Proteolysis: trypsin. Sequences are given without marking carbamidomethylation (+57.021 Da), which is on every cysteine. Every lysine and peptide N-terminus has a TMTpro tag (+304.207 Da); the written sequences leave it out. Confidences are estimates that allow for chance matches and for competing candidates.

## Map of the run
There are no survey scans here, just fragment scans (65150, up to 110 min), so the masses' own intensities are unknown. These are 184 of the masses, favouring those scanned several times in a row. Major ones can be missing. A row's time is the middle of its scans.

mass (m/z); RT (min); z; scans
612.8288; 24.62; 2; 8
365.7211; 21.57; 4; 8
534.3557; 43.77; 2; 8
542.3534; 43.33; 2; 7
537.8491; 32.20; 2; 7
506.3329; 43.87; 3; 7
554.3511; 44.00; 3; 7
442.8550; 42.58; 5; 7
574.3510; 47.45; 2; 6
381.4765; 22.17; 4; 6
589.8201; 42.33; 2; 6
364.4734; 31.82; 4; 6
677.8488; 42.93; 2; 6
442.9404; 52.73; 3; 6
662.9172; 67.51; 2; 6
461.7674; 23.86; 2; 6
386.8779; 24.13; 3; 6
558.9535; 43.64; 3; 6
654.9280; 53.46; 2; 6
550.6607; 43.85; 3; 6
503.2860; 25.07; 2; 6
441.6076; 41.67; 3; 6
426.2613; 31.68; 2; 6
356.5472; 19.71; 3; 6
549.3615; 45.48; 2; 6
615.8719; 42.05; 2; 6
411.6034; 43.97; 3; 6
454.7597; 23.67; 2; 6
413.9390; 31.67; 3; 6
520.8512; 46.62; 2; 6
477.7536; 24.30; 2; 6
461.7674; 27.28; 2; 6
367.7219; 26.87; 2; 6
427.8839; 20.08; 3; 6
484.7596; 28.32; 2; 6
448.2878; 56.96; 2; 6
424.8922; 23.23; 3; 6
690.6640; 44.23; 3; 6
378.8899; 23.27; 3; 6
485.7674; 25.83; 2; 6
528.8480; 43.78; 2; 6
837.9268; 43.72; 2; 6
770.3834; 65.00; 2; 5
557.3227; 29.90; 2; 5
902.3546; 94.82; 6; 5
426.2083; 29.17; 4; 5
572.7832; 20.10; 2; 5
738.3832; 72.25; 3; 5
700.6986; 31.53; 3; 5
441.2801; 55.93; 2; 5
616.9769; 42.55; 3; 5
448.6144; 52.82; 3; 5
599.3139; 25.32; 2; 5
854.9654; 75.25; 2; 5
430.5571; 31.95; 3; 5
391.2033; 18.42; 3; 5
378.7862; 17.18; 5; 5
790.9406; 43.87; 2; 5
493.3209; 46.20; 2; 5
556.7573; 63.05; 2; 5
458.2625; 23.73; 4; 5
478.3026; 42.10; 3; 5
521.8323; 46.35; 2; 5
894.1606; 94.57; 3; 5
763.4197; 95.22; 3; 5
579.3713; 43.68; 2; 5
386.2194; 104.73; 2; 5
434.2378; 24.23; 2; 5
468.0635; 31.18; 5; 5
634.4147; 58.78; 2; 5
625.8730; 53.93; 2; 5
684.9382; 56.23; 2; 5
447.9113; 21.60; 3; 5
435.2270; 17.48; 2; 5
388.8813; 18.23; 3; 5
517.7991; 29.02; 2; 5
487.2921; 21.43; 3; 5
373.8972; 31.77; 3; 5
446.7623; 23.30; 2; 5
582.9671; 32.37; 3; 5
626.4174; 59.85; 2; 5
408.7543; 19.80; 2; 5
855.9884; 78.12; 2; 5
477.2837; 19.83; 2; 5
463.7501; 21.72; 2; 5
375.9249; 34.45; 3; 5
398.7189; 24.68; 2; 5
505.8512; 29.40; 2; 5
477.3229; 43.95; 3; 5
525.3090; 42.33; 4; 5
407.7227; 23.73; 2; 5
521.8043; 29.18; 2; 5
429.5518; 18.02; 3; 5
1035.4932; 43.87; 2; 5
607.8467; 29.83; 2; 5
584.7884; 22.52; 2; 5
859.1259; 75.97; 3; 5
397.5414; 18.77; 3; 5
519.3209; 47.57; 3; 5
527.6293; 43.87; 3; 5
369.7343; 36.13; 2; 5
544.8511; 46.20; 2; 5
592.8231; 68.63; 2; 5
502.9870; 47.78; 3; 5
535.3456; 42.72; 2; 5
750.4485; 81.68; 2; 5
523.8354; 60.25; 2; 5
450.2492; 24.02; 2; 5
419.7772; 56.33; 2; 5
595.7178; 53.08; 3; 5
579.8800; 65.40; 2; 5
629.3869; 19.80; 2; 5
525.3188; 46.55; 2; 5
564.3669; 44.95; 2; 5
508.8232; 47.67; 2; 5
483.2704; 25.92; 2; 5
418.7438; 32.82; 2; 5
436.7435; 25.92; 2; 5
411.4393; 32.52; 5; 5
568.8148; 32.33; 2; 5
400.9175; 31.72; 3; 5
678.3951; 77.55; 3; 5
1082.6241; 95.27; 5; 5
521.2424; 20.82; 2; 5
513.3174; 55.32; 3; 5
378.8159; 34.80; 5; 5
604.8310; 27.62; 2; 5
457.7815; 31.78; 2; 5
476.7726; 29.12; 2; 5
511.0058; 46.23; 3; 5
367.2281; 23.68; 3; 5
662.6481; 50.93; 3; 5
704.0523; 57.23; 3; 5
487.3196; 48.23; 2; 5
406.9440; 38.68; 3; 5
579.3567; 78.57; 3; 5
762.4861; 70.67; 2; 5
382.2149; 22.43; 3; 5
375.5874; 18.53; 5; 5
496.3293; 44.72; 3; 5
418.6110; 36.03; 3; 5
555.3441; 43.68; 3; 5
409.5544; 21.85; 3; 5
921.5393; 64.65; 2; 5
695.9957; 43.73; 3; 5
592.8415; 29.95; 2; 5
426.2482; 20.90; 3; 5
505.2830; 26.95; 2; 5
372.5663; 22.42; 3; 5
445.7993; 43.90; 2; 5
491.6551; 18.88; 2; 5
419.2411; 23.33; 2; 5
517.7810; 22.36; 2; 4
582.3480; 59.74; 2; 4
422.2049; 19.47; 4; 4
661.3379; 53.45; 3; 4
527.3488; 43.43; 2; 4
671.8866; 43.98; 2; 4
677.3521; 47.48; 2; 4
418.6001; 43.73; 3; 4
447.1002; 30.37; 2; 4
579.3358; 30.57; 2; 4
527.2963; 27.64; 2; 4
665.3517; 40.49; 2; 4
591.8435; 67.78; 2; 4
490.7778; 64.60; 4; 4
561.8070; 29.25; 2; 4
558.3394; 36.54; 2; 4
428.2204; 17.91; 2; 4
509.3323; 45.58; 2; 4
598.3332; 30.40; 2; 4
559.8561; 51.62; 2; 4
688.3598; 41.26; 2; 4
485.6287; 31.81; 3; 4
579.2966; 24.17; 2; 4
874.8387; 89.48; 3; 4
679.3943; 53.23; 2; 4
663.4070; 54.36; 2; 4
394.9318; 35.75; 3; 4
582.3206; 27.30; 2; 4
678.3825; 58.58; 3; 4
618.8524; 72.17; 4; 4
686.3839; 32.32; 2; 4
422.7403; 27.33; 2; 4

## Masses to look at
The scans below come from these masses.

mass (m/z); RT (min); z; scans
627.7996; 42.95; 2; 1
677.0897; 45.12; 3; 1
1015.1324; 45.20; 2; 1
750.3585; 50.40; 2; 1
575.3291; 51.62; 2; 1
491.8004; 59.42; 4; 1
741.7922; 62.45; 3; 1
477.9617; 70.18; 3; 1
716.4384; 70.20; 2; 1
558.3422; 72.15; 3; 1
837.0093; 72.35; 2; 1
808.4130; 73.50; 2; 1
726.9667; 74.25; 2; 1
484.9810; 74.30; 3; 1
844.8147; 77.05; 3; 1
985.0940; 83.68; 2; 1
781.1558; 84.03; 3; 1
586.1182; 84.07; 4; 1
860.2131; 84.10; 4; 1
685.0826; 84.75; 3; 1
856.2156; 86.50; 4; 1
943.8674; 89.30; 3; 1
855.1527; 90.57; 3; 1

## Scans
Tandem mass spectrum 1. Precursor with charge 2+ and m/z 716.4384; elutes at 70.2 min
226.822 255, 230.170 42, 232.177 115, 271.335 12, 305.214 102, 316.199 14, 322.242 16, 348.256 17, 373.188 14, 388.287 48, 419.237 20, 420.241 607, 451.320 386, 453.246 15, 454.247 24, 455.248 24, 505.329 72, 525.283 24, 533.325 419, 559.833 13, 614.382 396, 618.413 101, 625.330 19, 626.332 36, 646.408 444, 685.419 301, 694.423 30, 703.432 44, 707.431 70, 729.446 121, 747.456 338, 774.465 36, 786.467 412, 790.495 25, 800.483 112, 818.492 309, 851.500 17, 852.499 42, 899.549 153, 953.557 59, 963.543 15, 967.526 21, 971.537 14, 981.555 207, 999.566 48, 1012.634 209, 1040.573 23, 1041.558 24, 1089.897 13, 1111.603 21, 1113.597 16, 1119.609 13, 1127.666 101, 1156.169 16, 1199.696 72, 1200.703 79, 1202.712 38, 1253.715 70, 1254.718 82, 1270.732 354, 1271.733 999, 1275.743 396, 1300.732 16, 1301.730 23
Shortlist:
#1 DLLTAYK [very high, 99%]
Peak labels: 305.214: intact tag | 420.241: b1 | 451.320: y1 | 505.329: a2 | 533.325: b2 | 614.382: y2 | 618.413: a3 | 646.408: b3 | 685.419: y3 | 707.431: p-H2O++ | 729.446: b4-H2O | 747.456: b4 | 786.467: y4 | 790.495: a5 | 800.483: b5-H2O | 818.492: b5 | 899.549: y5 | 953.557: a6 | 963.543: b6-H2O | 981.555: b6 | 1012.634: y6

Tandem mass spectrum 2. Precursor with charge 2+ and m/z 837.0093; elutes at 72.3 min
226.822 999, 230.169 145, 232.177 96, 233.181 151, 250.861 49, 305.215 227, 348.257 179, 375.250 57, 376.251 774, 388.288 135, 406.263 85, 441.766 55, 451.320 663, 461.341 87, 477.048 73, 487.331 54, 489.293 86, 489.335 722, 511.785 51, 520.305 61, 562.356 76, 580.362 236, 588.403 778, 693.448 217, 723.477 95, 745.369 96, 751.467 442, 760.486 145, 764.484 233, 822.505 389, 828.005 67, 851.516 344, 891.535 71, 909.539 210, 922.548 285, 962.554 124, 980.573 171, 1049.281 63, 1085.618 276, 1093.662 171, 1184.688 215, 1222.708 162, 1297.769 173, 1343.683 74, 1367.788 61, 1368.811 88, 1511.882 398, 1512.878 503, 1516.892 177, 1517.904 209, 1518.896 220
Shortlist:
#1 AIVYASALEK [very high, 99%]
Peak labels: 305.215: intact tag | 348.257: a1 | 376.251: b1 | 451.320: y1 | 461.341: a2 | 489.335: b2 | 562.356: y2-H2O | 580.362: y2 | 588.403: b3 | 693.448: y3 | 723.477: a4 | 751.467: b4 | 764.484: y4 | 822.505: b5 | 828.005: p-H2O++ | 851.516: y5 | 909.539: b6 | 922.548: y6 | 980.573: b7 | 1085.618: y7 | 1093.662: b8 | 1184.688: y8 | 1222.708: b9 | 1297.769: y9

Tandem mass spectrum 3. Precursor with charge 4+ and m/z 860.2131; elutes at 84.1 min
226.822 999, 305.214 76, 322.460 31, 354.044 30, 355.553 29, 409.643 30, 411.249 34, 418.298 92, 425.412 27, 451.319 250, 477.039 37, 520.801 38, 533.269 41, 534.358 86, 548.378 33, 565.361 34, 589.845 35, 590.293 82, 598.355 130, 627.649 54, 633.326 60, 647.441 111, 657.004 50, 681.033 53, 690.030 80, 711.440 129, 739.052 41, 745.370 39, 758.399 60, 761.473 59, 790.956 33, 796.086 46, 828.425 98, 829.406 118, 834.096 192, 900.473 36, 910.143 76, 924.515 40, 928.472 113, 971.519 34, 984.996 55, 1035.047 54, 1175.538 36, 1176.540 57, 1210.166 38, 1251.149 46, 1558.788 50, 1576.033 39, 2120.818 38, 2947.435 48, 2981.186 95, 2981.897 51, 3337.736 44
Shortlist:
#1 FFDDVHNNGKDAVFGLDVQLM(ox)K [very high, 99%]
Peak labels: 305.214: intact tag | 451.319: y1 | 533.269: b6++ | 534.358: y2-CH4SO | 590.293: b7++ | 598.355: y2 | 633.326: b11+++ | 647.441: y3-CH4SO | 657.004: b12+++ | 690.030: b13+++ | 711.440: y3 | 739.052: b14+++ | 829.406: b4 | 834.096: b17+++ | 900.473: a5 | 928.472: b5 | 984.996: b12++

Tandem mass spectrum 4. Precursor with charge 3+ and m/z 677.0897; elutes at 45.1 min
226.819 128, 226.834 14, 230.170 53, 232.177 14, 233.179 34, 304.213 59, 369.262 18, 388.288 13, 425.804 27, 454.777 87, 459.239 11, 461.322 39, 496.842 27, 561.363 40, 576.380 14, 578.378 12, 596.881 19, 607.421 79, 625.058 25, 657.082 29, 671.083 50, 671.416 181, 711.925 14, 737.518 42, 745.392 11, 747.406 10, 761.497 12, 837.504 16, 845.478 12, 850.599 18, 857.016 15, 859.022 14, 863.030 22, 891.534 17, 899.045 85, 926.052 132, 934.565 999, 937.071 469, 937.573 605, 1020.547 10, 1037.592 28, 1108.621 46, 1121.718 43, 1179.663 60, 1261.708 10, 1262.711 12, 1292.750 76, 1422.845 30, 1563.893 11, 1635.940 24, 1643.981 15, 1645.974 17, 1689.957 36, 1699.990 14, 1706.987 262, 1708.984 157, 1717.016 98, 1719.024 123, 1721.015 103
Shortlist:
#1 KLAAEATEKR [very high, 99%]
Peak labels: 304.213: y2++ | 369.262: b1++ | 425.804: b2++ | 454.777: y5++ | 461.322: b3++ | 496.842: b4++ | 561.363: b5++ | 596.881: b6++ | 607.421: y2 | 671.083: p-H2O+++ | 671.416: p-NH3+++ | 711.925: b8++ | 737.518: b1 | 837.504: y4 | 850.599: b2 | 1037.592: y6 | 1108.621: y7 | 1121.718: b5 | 1179.663: y8 | 1292.750: y9 | 1422.845: b8

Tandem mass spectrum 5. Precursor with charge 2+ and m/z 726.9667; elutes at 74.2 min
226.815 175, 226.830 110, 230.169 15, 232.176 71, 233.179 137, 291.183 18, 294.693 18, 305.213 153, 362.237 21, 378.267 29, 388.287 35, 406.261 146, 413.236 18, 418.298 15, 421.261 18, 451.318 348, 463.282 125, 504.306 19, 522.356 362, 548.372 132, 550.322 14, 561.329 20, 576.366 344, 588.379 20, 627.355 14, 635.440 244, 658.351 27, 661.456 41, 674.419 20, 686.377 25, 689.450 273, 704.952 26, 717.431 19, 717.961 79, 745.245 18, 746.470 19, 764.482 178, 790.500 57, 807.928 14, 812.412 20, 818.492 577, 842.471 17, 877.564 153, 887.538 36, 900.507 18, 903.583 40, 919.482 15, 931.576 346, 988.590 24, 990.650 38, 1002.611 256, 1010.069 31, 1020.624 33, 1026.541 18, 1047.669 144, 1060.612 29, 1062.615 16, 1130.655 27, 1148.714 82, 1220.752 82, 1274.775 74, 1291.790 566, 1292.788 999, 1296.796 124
Shortlist:
#1 TGLLEIAK [moderate, 75%]
#2 TGLLELAK [very low, 20%]
Peak labels, taking the likeliest candidate: 305.213: intact tag | 378.267: a1 | 406.261: b1 | 413.236: int GLLE | 451.318: y1 | 463.282: b2 | 522.356: y2 | 548.372: a3 | 576.366: b3 | 635.440: y3 | 661.456: a4 | 689.450: b4 | 717.961: p-H2O++ | 746.470: y4-H2O | 764.482: y4 | 790.500: a5 | 818.492: b5 | 877.564: y5 | 903.583: a6 | 931.576: b6 | 990.650: y6 | 1002.611: b7 | 1047.669: y7

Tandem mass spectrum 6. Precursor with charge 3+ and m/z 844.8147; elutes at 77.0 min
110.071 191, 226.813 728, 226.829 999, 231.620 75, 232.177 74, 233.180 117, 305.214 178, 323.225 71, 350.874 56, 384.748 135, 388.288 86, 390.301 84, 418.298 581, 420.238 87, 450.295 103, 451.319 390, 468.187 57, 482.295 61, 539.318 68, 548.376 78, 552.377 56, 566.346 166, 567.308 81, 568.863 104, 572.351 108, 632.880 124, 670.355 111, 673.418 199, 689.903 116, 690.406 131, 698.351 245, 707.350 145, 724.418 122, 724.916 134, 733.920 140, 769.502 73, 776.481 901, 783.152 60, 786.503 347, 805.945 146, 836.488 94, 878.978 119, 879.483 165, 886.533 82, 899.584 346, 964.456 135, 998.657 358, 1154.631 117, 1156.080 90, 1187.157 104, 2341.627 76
Shortlist:
#1 LPASILVHENSYQPLDK [very high, 99%]
Peak labels: 110.071: immonium H | 305.214: intact tag | 390.301: a1 | 418.298: b1 | 451.319: y1 | 482.295: int PASIL | 566.346: y2 | 632.880: b9++ | 673.418: b4 | 689.903: b10++ | 690.406: b10++ 13C | 724.418: b11-H2O++ | 724.916: b11-H2O++ 13C | 776.481: y4 | 786.503: b5 | 805.945: b12-H2O++ | 878.978: b13++ | 879.483: b13++ 13C | 886.533: y5-H2O | 899.584: b6 | 998.657: b7 | 1154.631: y7

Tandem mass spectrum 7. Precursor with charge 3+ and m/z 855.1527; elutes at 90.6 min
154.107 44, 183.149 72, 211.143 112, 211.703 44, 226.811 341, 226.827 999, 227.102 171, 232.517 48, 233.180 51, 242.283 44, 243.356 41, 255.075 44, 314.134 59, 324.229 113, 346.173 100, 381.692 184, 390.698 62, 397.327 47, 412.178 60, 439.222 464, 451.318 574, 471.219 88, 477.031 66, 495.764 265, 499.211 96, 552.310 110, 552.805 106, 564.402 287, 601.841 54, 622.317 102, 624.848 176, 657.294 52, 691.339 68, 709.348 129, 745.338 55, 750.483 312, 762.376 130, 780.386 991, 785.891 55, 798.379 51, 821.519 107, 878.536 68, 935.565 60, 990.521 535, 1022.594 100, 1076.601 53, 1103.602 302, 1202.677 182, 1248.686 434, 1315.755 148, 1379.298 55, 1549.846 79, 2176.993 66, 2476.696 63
Shortlist:
#1 EGMSAPLLVLPESGGAWLK [very high, 99%]
Peak labels: 183.149: int PL-CO | 211.143: int PL | 227.102: int PE | 314.134: int PES | 324.229: int PLL | 451.318: y1 | 499.211: int PESGGA | 564.402: y2 | 622.317: b3 | 624.848: y9++ | 691.339: b4-H2O | 709.348: b4 | 750.483: y3 | 762.376: b5-H2O | 780.386: b5 | 821.519: y4 | 878.536: y5 | 935.565: y6 | 990.521: b7 | 1022.594: y7 | 1103.602: b8 | 1202.677: b9 | 1248.686: y9 | 1315.755: b10

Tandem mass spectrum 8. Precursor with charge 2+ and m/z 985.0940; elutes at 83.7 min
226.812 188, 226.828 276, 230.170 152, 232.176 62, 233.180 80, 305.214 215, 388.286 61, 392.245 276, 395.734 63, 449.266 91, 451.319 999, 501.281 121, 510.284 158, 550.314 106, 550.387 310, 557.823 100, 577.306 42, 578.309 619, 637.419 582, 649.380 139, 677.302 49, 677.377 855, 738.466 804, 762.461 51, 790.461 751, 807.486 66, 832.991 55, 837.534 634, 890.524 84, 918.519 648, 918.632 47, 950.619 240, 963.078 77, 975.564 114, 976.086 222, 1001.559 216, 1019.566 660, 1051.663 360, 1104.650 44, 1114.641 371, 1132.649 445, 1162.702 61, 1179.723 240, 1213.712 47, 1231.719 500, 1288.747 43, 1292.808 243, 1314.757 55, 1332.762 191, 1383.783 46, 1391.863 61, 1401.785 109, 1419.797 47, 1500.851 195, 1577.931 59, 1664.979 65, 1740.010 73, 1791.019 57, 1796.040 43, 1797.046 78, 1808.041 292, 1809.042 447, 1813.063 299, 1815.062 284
Shortlist:
#1 SGEVLQTIVTSVK [very high, 99%]
Peak labels: 305.214: intact tag | 392.245: b1 | 449.266: b2 | 451.319: y1 | 550.314: a3 | 550.387: y2 | 578.309: b3 | 637.419: y3 | 649.380: a4 | 677.377: b4 | 738.466: y4 | 762.461: a5 | 790.461: b5 | 837.534: y5 | 890.524: a6 | 918.519: b6 | 950.619: y6 | 976.086: p-H2O++ | 1001.559: b7-H2O | 1019.566: b7 | 1051.663: y7 | 1104.650: a8 | 1114.641: b8-H2O | 1132.649: b8 | 1162.702: y8-NH3 | 1179.723: y8 | 1213.712: b9-H2O | 1231.719: b9 | 1292.808: y9 | 1314.757: b10-H2O | 1332.762: b10 | 1391.863: y10 | 1401.785: b11-H2O | 1419.797: b11 | 1500.851: b12-H2O | 1577.931: y12

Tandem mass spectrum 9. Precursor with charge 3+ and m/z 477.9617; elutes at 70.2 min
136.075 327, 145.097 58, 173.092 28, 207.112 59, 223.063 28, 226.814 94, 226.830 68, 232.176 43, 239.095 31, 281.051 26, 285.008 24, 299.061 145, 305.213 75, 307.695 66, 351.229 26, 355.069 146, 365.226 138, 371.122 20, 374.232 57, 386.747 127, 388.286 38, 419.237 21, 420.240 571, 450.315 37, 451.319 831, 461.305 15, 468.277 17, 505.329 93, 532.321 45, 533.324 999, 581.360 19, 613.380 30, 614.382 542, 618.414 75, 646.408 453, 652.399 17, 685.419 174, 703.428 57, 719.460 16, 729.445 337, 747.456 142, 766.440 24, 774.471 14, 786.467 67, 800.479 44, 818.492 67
The same neutral mass as scan 1, in a different charge state and at about the same time. The peaks in common include scan 1's b2, b3, b4, b5, y1, y2, y3 and y4.
Shortlist:
#1 DLLTAYK [very high, 99%]
Peak labels: 136.075: immonium Y | 145.097: int TA-CO | 173.092: int TA | 305.213: intact tag | 307.695: y2++ | 420.240: b1 | 451.319: y1 | 505.329: a2 | 533.324: b2 | 614.382: y2 | 618.414: a3 | 646.408: b3 | 685.419: y3 | 719.460: a4 | 729.445: b4-H2O | 747.456: b4 | 786.467: y4 | 800.479: b5-H2O | 818.492: b5

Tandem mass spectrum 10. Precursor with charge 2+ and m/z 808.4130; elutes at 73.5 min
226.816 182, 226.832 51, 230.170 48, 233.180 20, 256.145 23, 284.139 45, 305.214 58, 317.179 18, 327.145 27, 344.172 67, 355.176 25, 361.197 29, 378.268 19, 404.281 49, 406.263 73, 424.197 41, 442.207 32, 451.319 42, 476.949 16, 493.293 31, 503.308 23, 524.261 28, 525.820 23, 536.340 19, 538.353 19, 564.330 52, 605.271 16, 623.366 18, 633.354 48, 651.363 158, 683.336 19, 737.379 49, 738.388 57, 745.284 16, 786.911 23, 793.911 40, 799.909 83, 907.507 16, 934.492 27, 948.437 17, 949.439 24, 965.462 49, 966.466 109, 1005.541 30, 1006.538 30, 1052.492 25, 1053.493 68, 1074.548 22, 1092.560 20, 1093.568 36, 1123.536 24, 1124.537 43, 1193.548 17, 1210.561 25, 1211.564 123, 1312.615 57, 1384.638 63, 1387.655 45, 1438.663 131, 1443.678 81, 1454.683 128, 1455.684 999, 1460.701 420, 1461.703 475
Shortlist:
#1 TSASPWASYWR [very high, 99%]
Peak labels: 305.214: intact tag | 344.172: y2-NH3 | 361.197: y2 | 378.268: a1 | 406.263: b1 | 493.293: b2 | 524.261: y3 | 536.340: a3 | 564.330: b3 | 623.366: a4 | 633.354: b4-H2O | 651.363: b4 | 934.492: b6 | 948.437: y7-NH3 | 965.462: y7 | 1052.492: y8 | 1074.548: b8-H2O | 1092.560: b8 | 1123.536: y9 | 1210.561: y10

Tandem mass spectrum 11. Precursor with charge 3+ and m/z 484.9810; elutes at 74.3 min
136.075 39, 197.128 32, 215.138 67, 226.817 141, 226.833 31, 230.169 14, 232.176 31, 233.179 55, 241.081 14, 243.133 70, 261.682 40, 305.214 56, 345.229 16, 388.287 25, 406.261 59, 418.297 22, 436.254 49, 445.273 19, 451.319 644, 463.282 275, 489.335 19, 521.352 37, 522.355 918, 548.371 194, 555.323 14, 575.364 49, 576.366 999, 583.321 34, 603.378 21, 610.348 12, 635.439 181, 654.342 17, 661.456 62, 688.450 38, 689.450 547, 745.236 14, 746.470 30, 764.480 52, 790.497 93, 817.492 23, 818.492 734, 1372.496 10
Shortlist:
#1 TGLLEIAK [moderate, 75%]
#2 TGLLELAK [very low, 20%]
Peak labels, taking the likeliest candidate: 215.138: int LE-CO | 243.133: int LE | 261.682: y2++ | 305.214: intact tag | 406.261: b1 | 445.273: b2-H2O | 451.319: y1 | 463.282: b2 | 522.355: y2 | 548.371: a3 | 576.366: b3 | 635.439: y3 | 661.456: a4 | 689.450: b4 | 746.470: y4-H2O | 764.480: y4 | 790.497: a5 | 818.492: b5

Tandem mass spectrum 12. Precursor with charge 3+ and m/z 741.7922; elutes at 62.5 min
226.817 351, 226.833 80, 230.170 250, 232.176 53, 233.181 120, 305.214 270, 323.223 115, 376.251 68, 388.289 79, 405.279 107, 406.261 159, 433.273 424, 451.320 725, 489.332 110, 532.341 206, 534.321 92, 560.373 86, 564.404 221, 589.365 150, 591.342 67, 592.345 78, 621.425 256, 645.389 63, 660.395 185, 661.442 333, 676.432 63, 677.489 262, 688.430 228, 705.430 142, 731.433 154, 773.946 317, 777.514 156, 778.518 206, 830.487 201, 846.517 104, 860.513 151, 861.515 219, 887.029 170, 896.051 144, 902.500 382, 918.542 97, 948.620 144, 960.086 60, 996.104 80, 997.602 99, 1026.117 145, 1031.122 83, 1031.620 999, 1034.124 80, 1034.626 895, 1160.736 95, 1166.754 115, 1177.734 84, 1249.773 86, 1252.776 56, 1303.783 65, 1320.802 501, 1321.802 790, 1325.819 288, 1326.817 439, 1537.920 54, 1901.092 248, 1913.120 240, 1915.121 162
Shortlist:
#1 QVGAAGNPKDLIK [very high, 99%]
Peak labels: 305.214: intact tag | 405.279: a1 | 433.273: b1 | 451.320: y1 | 532.341: b2 | 564.404: y2 | 589.365: b3 | 645.389: int PKD | 660.395: b4 | 661.442: y6++ | 677.489: y3 | 731.433: b5 | 773.946: b10++ | 830.487: b11++ | 846.517: y11++ | 887.029: b12++ | 896.051: y12++ | 902.500: b7
Further peaks fit a co-eluting peptide: TQGLGVGLK (2+, m/z 740.97): 534.321: b2 | 591.342: b3 | 621.425: y3 | 777.514: y5 | 860.513: b6

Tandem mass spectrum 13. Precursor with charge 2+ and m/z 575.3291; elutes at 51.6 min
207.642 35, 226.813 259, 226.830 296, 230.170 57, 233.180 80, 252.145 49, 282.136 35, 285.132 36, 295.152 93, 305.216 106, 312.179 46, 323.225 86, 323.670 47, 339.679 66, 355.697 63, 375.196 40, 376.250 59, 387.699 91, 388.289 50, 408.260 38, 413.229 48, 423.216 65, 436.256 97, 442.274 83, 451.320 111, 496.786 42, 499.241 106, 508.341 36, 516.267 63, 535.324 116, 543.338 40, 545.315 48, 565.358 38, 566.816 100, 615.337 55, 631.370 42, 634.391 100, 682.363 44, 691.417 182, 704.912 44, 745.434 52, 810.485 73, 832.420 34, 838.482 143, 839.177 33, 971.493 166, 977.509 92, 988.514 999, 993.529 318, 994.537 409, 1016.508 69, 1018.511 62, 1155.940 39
Shortlist:
#1 MVVGFHR [very high, 99%]
Peak labels: 295.152: y2-NH3 | 305.216: intact tag | 312.179: y2 | 408.260: a1 | 436.256: b1 | 499.241: y4-NH3 | 516.267: y4 | 535.324: b2 | 566.816: p-NH3++ | 615.337: y5 | 634.391: b3 | 691.417: b4 | 810.485: a5 | 838.482: b5

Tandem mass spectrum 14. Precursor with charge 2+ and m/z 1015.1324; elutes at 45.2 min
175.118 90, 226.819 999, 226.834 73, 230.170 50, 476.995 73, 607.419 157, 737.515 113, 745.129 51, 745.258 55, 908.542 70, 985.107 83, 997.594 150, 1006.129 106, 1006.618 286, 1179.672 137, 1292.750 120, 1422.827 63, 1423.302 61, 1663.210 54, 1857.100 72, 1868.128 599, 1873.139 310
Same neutral mass as scan 4, at another charge and at about the same time. Recurring here: that scan's b1, b8, y2, y8 and y9.
Shortlist:
#1 KLAAEATEKR [very high, 99%]
Peak labels: 175.118: y1 | 607.419: y2 | 737.515: b1 | 908.542: y5 | 1006.129: p-H2O++ | 1006.618: p-NH3++ | 1179.672: y8 | 1292.750: y9 | 1422.827: b8

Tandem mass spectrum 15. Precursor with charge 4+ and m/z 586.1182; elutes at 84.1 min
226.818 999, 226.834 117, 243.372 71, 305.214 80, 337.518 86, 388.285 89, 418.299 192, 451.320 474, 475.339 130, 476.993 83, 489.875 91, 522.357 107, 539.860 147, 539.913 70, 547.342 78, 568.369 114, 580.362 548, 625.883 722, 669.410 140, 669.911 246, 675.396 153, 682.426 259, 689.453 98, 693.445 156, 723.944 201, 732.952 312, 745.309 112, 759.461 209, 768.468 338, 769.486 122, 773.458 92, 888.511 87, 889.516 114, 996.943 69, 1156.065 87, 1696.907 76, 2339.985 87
Shortlist:
#1 KLVEGDLTALIEK [very high, 99%]
Peak labels: 305.214: intact tag | 451.320: y1 | 475.339: b3++ | 539.860: b4++ | 568.369: b5++ | 580.362: y2 | 625.883: b6++ | 682.426: b7++ | 693.445: y3 | 723.944: b8-H2O++ | 732.952: b8++ | 759.461: b9-H2O++ | 768.468: b9++

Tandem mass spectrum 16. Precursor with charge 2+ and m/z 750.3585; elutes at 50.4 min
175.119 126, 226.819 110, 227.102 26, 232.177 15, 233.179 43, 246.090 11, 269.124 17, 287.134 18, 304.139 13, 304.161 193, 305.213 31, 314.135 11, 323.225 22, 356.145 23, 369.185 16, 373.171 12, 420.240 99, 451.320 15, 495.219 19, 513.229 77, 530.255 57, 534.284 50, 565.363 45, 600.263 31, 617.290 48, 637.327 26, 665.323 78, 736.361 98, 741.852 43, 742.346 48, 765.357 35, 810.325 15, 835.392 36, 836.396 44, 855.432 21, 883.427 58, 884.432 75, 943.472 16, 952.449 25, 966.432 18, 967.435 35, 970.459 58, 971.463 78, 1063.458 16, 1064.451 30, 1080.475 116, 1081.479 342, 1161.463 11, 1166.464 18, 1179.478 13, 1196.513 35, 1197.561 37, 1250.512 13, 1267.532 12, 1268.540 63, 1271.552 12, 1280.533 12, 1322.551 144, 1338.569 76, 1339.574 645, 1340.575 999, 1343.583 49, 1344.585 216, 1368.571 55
Shortlist:
#1 DNMAFSPEER [very high, 99%]
Peak labels: 175.119: y1 | 287.134: y2-NH3 | 304.161: y2 | 305.213: intact tag | 314.135: int SPE | 356.145: int PEE | 420.240: b1 | 513.229: y4-NH3 | 530.255: y4 | 534.284: b2 | 600.263: y5-NH3 | 617.290: y5 | 637.327: a3 | 665.323: b3 | 736.361: b4 | 835.392: y7 | 855.432: a5 | 883.427: b5 | 952.449: b6-H2O | 966.432: y8 | 970.459: b6 | 1063.458: y9-NH3 | 1080.475: y9

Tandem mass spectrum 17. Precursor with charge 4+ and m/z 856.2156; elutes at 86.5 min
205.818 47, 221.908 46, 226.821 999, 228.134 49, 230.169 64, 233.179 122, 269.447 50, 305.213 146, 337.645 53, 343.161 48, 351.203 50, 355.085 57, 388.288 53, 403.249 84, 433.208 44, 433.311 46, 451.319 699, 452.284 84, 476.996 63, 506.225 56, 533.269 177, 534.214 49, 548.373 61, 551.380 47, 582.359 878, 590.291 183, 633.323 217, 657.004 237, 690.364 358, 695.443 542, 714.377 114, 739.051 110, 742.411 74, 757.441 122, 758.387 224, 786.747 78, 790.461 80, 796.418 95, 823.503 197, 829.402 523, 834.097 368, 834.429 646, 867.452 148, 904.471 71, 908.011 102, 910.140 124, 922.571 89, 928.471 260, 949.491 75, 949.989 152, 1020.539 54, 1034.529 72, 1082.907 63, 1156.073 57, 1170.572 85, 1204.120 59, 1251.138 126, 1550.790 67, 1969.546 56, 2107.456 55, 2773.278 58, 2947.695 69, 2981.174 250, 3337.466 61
Compared with scan 3, the neutral mass is about 15.99 Da lighter. Shared peaks include scan 3's b5, b6++, b7++, b11+++, b12+++, b14+++, b17+++ and y1. Shifted by that mass: scan 3's y2 to 582.359, y3 to 695.443.
Shortlist:
#1 FFDDVHNNGKDAVFGLDVQLMK [very high, 99%]
Peak labels: 228.134: int VQ | 305.213: intact tag | 343.161: int DVQ | 433.208: int DAVF | 433.311: y1-H2O | 451.319: y1 | 452.284: b1 | 533.269: b6++ | 582.359: y2 | 590.291: b7++ | 633.323: b11+++ | 657.004: b12+++ | 695.443: y3 | 714.377: b3 | 739.051: b14+++ | 823.503: y4 | 829.402: b4 | 834.097: b17+++ | 834.429: b17+++ 13C | 922.571: y5 | 928.471: b5 | 949.491: b11++ | 949.989: b11++ 13C

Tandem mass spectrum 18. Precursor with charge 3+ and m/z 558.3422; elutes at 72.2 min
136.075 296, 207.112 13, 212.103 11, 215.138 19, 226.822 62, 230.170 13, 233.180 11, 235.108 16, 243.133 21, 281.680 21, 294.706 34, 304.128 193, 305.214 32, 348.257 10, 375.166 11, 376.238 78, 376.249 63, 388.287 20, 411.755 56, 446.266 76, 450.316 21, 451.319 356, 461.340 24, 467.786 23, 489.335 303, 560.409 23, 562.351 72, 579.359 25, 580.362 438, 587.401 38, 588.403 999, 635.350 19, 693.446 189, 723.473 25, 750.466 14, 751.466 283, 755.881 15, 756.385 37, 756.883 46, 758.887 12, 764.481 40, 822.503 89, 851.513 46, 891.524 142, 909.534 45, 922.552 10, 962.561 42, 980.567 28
The same neutral mass as scan 2, in a different charge state and at about the same time. Recurring here: that scan's b6, b7, y1, y2, y3, y4, y5 and y6.
Shortlist:
#1 AIVYASALEK [very high, 99%]
Peak labels: 136.075: immonium Y | 207.112: int YA-CO | 215.138: int LE-CO | 235.108: int YA | 243.133: int LE | 281.680: y2-H2O++ | 305.214: intact tag | 348.257: a1 | 376.249: b1 | 451.319: y1 | 461.340: a2 | 489.335: b2 | 560.409: a3 | 562.351: y2-H2O | 580.362: y2 | 588.403: b3 | 693.446: y3 | 723.473: a4 | 751.466: b4 | 764.481: y4 | 822.503: b5 | 851.513: y5 | 891.524: b6-H2O | 909.534: b6 | 922.552: y6 | 962.561: b7-H2O | 980.567: b7

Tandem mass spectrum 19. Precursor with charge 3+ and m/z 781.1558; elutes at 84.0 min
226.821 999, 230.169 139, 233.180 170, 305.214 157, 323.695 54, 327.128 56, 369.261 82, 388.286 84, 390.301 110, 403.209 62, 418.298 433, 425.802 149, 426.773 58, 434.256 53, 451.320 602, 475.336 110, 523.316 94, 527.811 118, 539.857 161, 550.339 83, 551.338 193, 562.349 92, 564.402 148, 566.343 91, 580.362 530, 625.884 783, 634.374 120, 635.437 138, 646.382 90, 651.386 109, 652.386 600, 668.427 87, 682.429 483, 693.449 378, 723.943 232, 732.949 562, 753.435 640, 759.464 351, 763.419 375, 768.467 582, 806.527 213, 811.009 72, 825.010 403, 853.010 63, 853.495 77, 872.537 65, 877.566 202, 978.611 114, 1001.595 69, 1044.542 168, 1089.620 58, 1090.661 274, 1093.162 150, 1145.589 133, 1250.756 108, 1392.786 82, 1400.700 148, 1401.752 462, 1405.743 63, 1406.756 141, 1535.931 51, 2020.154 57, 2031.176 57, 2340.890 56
The same neutral mass as scan 15, at another charge and at about the same time. Recurring here: that scan's b4++, b6++, b7++, b8++, b9++, y1, y2 and y3.
Shortlist:
#1 KLVEGDLTALIEK [very high, 99%]
Peak labels: 305.214: intact tag | 369.261: b1++ | 425.802: b2++ | 451.320: y1 | 475.336: b3++ | 539.857: b4++ | 562.349: y2-H2O | 580.362: y2 | 625.884: b6++ | 682.429: b7++ | 693.449: y3 | 723.943: b8-H2O++ | 732.949: b8++ | 759.464: b9-H2O++ | 768.467: b9++ | 806.527: y4 | 825.010: b10++ | 872.537: b11-H2O++ | 877.566: y5 | 978.611: y6 | 1250.756: b6 | 1392.786: y10 | 1535.931: b9

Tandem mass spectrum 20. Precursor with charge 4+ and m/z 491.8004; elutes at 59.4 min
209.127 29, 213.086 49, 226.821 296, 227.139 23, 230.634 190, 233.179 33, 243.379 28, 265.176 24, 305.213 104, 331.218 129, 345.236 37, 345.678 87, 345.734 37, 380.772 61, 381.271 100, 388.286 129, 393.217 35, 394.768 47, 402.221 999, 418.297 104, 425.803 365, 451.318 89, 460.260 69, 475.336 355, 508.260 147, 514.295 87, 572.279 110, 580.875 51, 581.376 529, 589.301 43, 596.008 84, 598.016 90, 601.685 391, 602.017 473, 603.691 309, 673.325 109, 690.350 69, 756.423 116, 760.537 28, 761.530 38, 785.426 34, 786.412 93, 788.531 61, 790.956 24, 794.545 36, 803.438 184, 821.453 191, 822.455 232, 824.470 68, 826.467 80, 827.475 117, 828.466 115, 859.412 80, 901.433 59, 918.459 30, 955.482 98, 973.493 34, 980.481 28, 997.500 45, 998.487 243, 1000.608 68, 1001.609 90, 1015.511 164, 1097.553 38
Shortlist:
#1 LKVPDLTEERR [very high, 99%]
Peak labels: 213.086: int PD | 230.634: y3++ | 305.213: intact tag | 331.218: y2 | 345.678: y5++ | 393.217: y6-H2O++ | 402.221: y6++ | 418.297: b1 | 425.803: b2++ | 460.260: y3 | 475.336: b3++ | 508.260: y8++ | 572.279: y4-NH3 | 581.376: b5++ | 589.301: y4 | 673.325: y5-NH3 | 690.350: y5 | 785.426: y6-H2O | 786.412: y6-NH3 | 803.438: y6 | 901.433: y7-NH3 | 918.459: y7 | 997.500: y8-H2O | 998.487: y8-NH3 | 1015.511: y8 | 1097.553: y9-NH3

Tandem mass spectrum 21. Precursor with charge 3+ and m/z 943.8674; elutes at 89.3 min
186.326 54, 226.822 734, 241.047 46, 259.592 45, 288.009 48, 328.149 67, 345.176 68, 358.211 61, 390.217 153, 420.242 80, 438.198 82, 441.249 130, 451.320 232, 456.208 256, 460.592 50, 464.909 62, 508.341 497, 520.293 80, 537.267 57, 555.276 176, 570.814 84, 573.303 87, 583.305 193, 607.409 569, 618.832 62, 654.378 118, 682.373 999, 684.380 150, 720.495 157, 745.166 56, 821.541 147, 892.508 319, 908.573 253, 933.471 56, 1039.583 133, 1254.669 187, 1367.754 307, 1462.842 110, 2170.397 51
Shortlist:
#1 DYVPLFTNIPTEQVSTIVGK [very high, 99%]
Peak labels: 328.149: int PTE | 358.211: int PLF | 420.242: b1 | 451.320: y1 | 456.208: int PTEQ | 508.341: y2 | 555.276: int PTEQV | 573.303: int PLFTN | 583.305: b2 | 607.409: y3 | 654.378: a3 | 682.373: b3 | 720.495: y4 | 821.541: y5 | 892.508: b5 | 908.573: y6 | 1039.583: b6 | 1254.669: b8 | 1367.754: b9 | 1462.842: y11

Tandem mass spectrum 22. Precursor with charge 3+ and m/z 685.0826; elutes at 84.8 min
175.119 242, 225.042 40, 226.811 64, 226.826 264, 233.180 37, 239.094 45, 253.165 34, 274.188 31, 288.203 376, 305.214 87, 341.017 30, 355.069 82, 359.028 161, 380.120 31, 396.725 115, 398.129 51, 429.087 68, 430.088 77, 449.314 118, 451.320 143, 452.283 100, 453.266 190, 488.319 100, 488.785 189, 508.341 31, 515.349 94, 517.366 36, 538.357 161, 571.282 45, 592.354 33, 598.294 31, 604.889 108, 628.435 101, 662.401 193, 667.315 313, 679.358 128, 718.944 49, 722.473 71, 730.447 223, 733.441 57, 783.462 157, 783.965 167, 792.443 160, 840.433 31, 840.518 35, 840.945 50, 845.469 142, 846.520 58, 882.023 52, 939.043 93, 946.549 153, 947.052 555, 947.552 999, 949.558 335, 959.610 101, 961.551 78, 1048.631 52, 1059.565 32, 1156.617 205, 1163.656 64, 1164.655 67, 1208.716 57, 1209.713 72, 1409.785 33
Shortlist:
#1 PILLRPVDDLELTVR [very high, 99%]
Peak labels: 175.119: y1 | 274.188: y2 | 305.214: intact tag | 449.314: b5++ | 488.319: y4 | 515.349: b2 | 604.889: b8++ | 628.435: b3 | 662.401: b9++ | 718.944: b10++ | 730.447: y6 | 783.462: b11++ | 783.965: b11++ 13C | 845.469: y7 | 882.023: b13-NH3++ | 1059.565: y9 | 1156.617: y10

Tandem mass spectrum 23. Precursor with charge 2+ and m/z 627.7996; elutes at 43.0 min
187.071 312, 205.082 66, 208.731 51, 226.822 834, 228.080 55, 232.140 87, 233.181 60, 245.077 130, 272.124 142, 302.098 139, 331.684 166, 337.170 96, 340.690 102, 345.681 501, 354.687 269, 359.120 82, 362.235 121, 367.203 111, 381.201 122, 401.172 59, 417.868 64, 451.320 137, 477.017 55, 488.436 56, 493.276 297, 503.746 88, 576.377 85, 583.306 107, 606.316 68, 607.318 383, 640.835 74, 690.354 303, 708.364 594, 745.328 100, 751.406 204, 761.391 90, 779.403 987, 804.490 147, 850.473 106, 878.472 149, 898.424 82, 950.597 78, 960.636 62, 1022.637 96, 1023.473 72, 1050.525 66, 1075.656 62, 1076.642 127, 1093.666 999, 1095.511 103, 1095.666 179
Shortlist:
#1 GMNTAVGDEG [very high, 99%]
Peak labels: 187.071: y2-H2O | 205.082: y2 | 272.124: int VGD | 302.098: y3-H2O | 359.120: y4-H2O | 362.235: b1 | 493.276: b2 | 607.318: b3 | 690.354: b4-H2O | 708.364: b4 | 751.406: a5 | 761.391: b5-H2O | 779.403: b5 | 850.473: a6 | 878.472: b6 | 1050.525: b8

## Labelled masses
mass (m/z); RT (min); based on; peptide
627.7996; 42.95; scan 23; GMNTAVGDEG
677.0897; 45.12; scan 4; KLAAEATEKR
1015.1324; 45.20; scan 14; KLAAEATEKR
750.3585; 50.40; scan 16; DNMAFSPEER
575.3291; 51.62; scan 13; MVVGFHR
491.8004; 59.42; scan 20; LKVPDLTEERR
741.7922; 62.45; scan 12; QVGAAGNPKDLIK
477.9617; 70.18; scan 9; DLLTAYK
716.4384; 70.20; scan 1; DLLTAYK
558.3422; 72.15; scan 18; AIVYASALEK
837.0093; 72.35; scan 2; AIVYASALEK
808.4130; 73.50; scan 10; TSASPWASYWR
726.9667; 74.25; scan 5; TGLLEIAK (I or L uncertain)
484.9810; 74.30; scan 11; TGLLEIAK (I or L uncertain)
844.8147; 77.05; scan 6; LPASILVHENSYQPLDK
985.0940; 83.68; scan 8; SGEVLQTIVTSVK
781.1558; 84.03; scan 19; KLVEGDLTALIEK
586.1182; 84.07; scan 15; KLVEGDLTALIEK
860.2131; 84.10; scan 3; FFDDVHNNGKDAVFGLDVQLM(ox)K
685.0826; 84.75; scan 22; PILLRPVDDLELTVR
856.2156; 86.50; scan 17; FFDDVHNNGKDAVFGLDVQLMK
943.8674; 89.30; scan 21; DYVPLFTNIPTEQVSTIVGK
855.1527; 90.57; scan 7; EGMSAPLLVLPESGGAWLK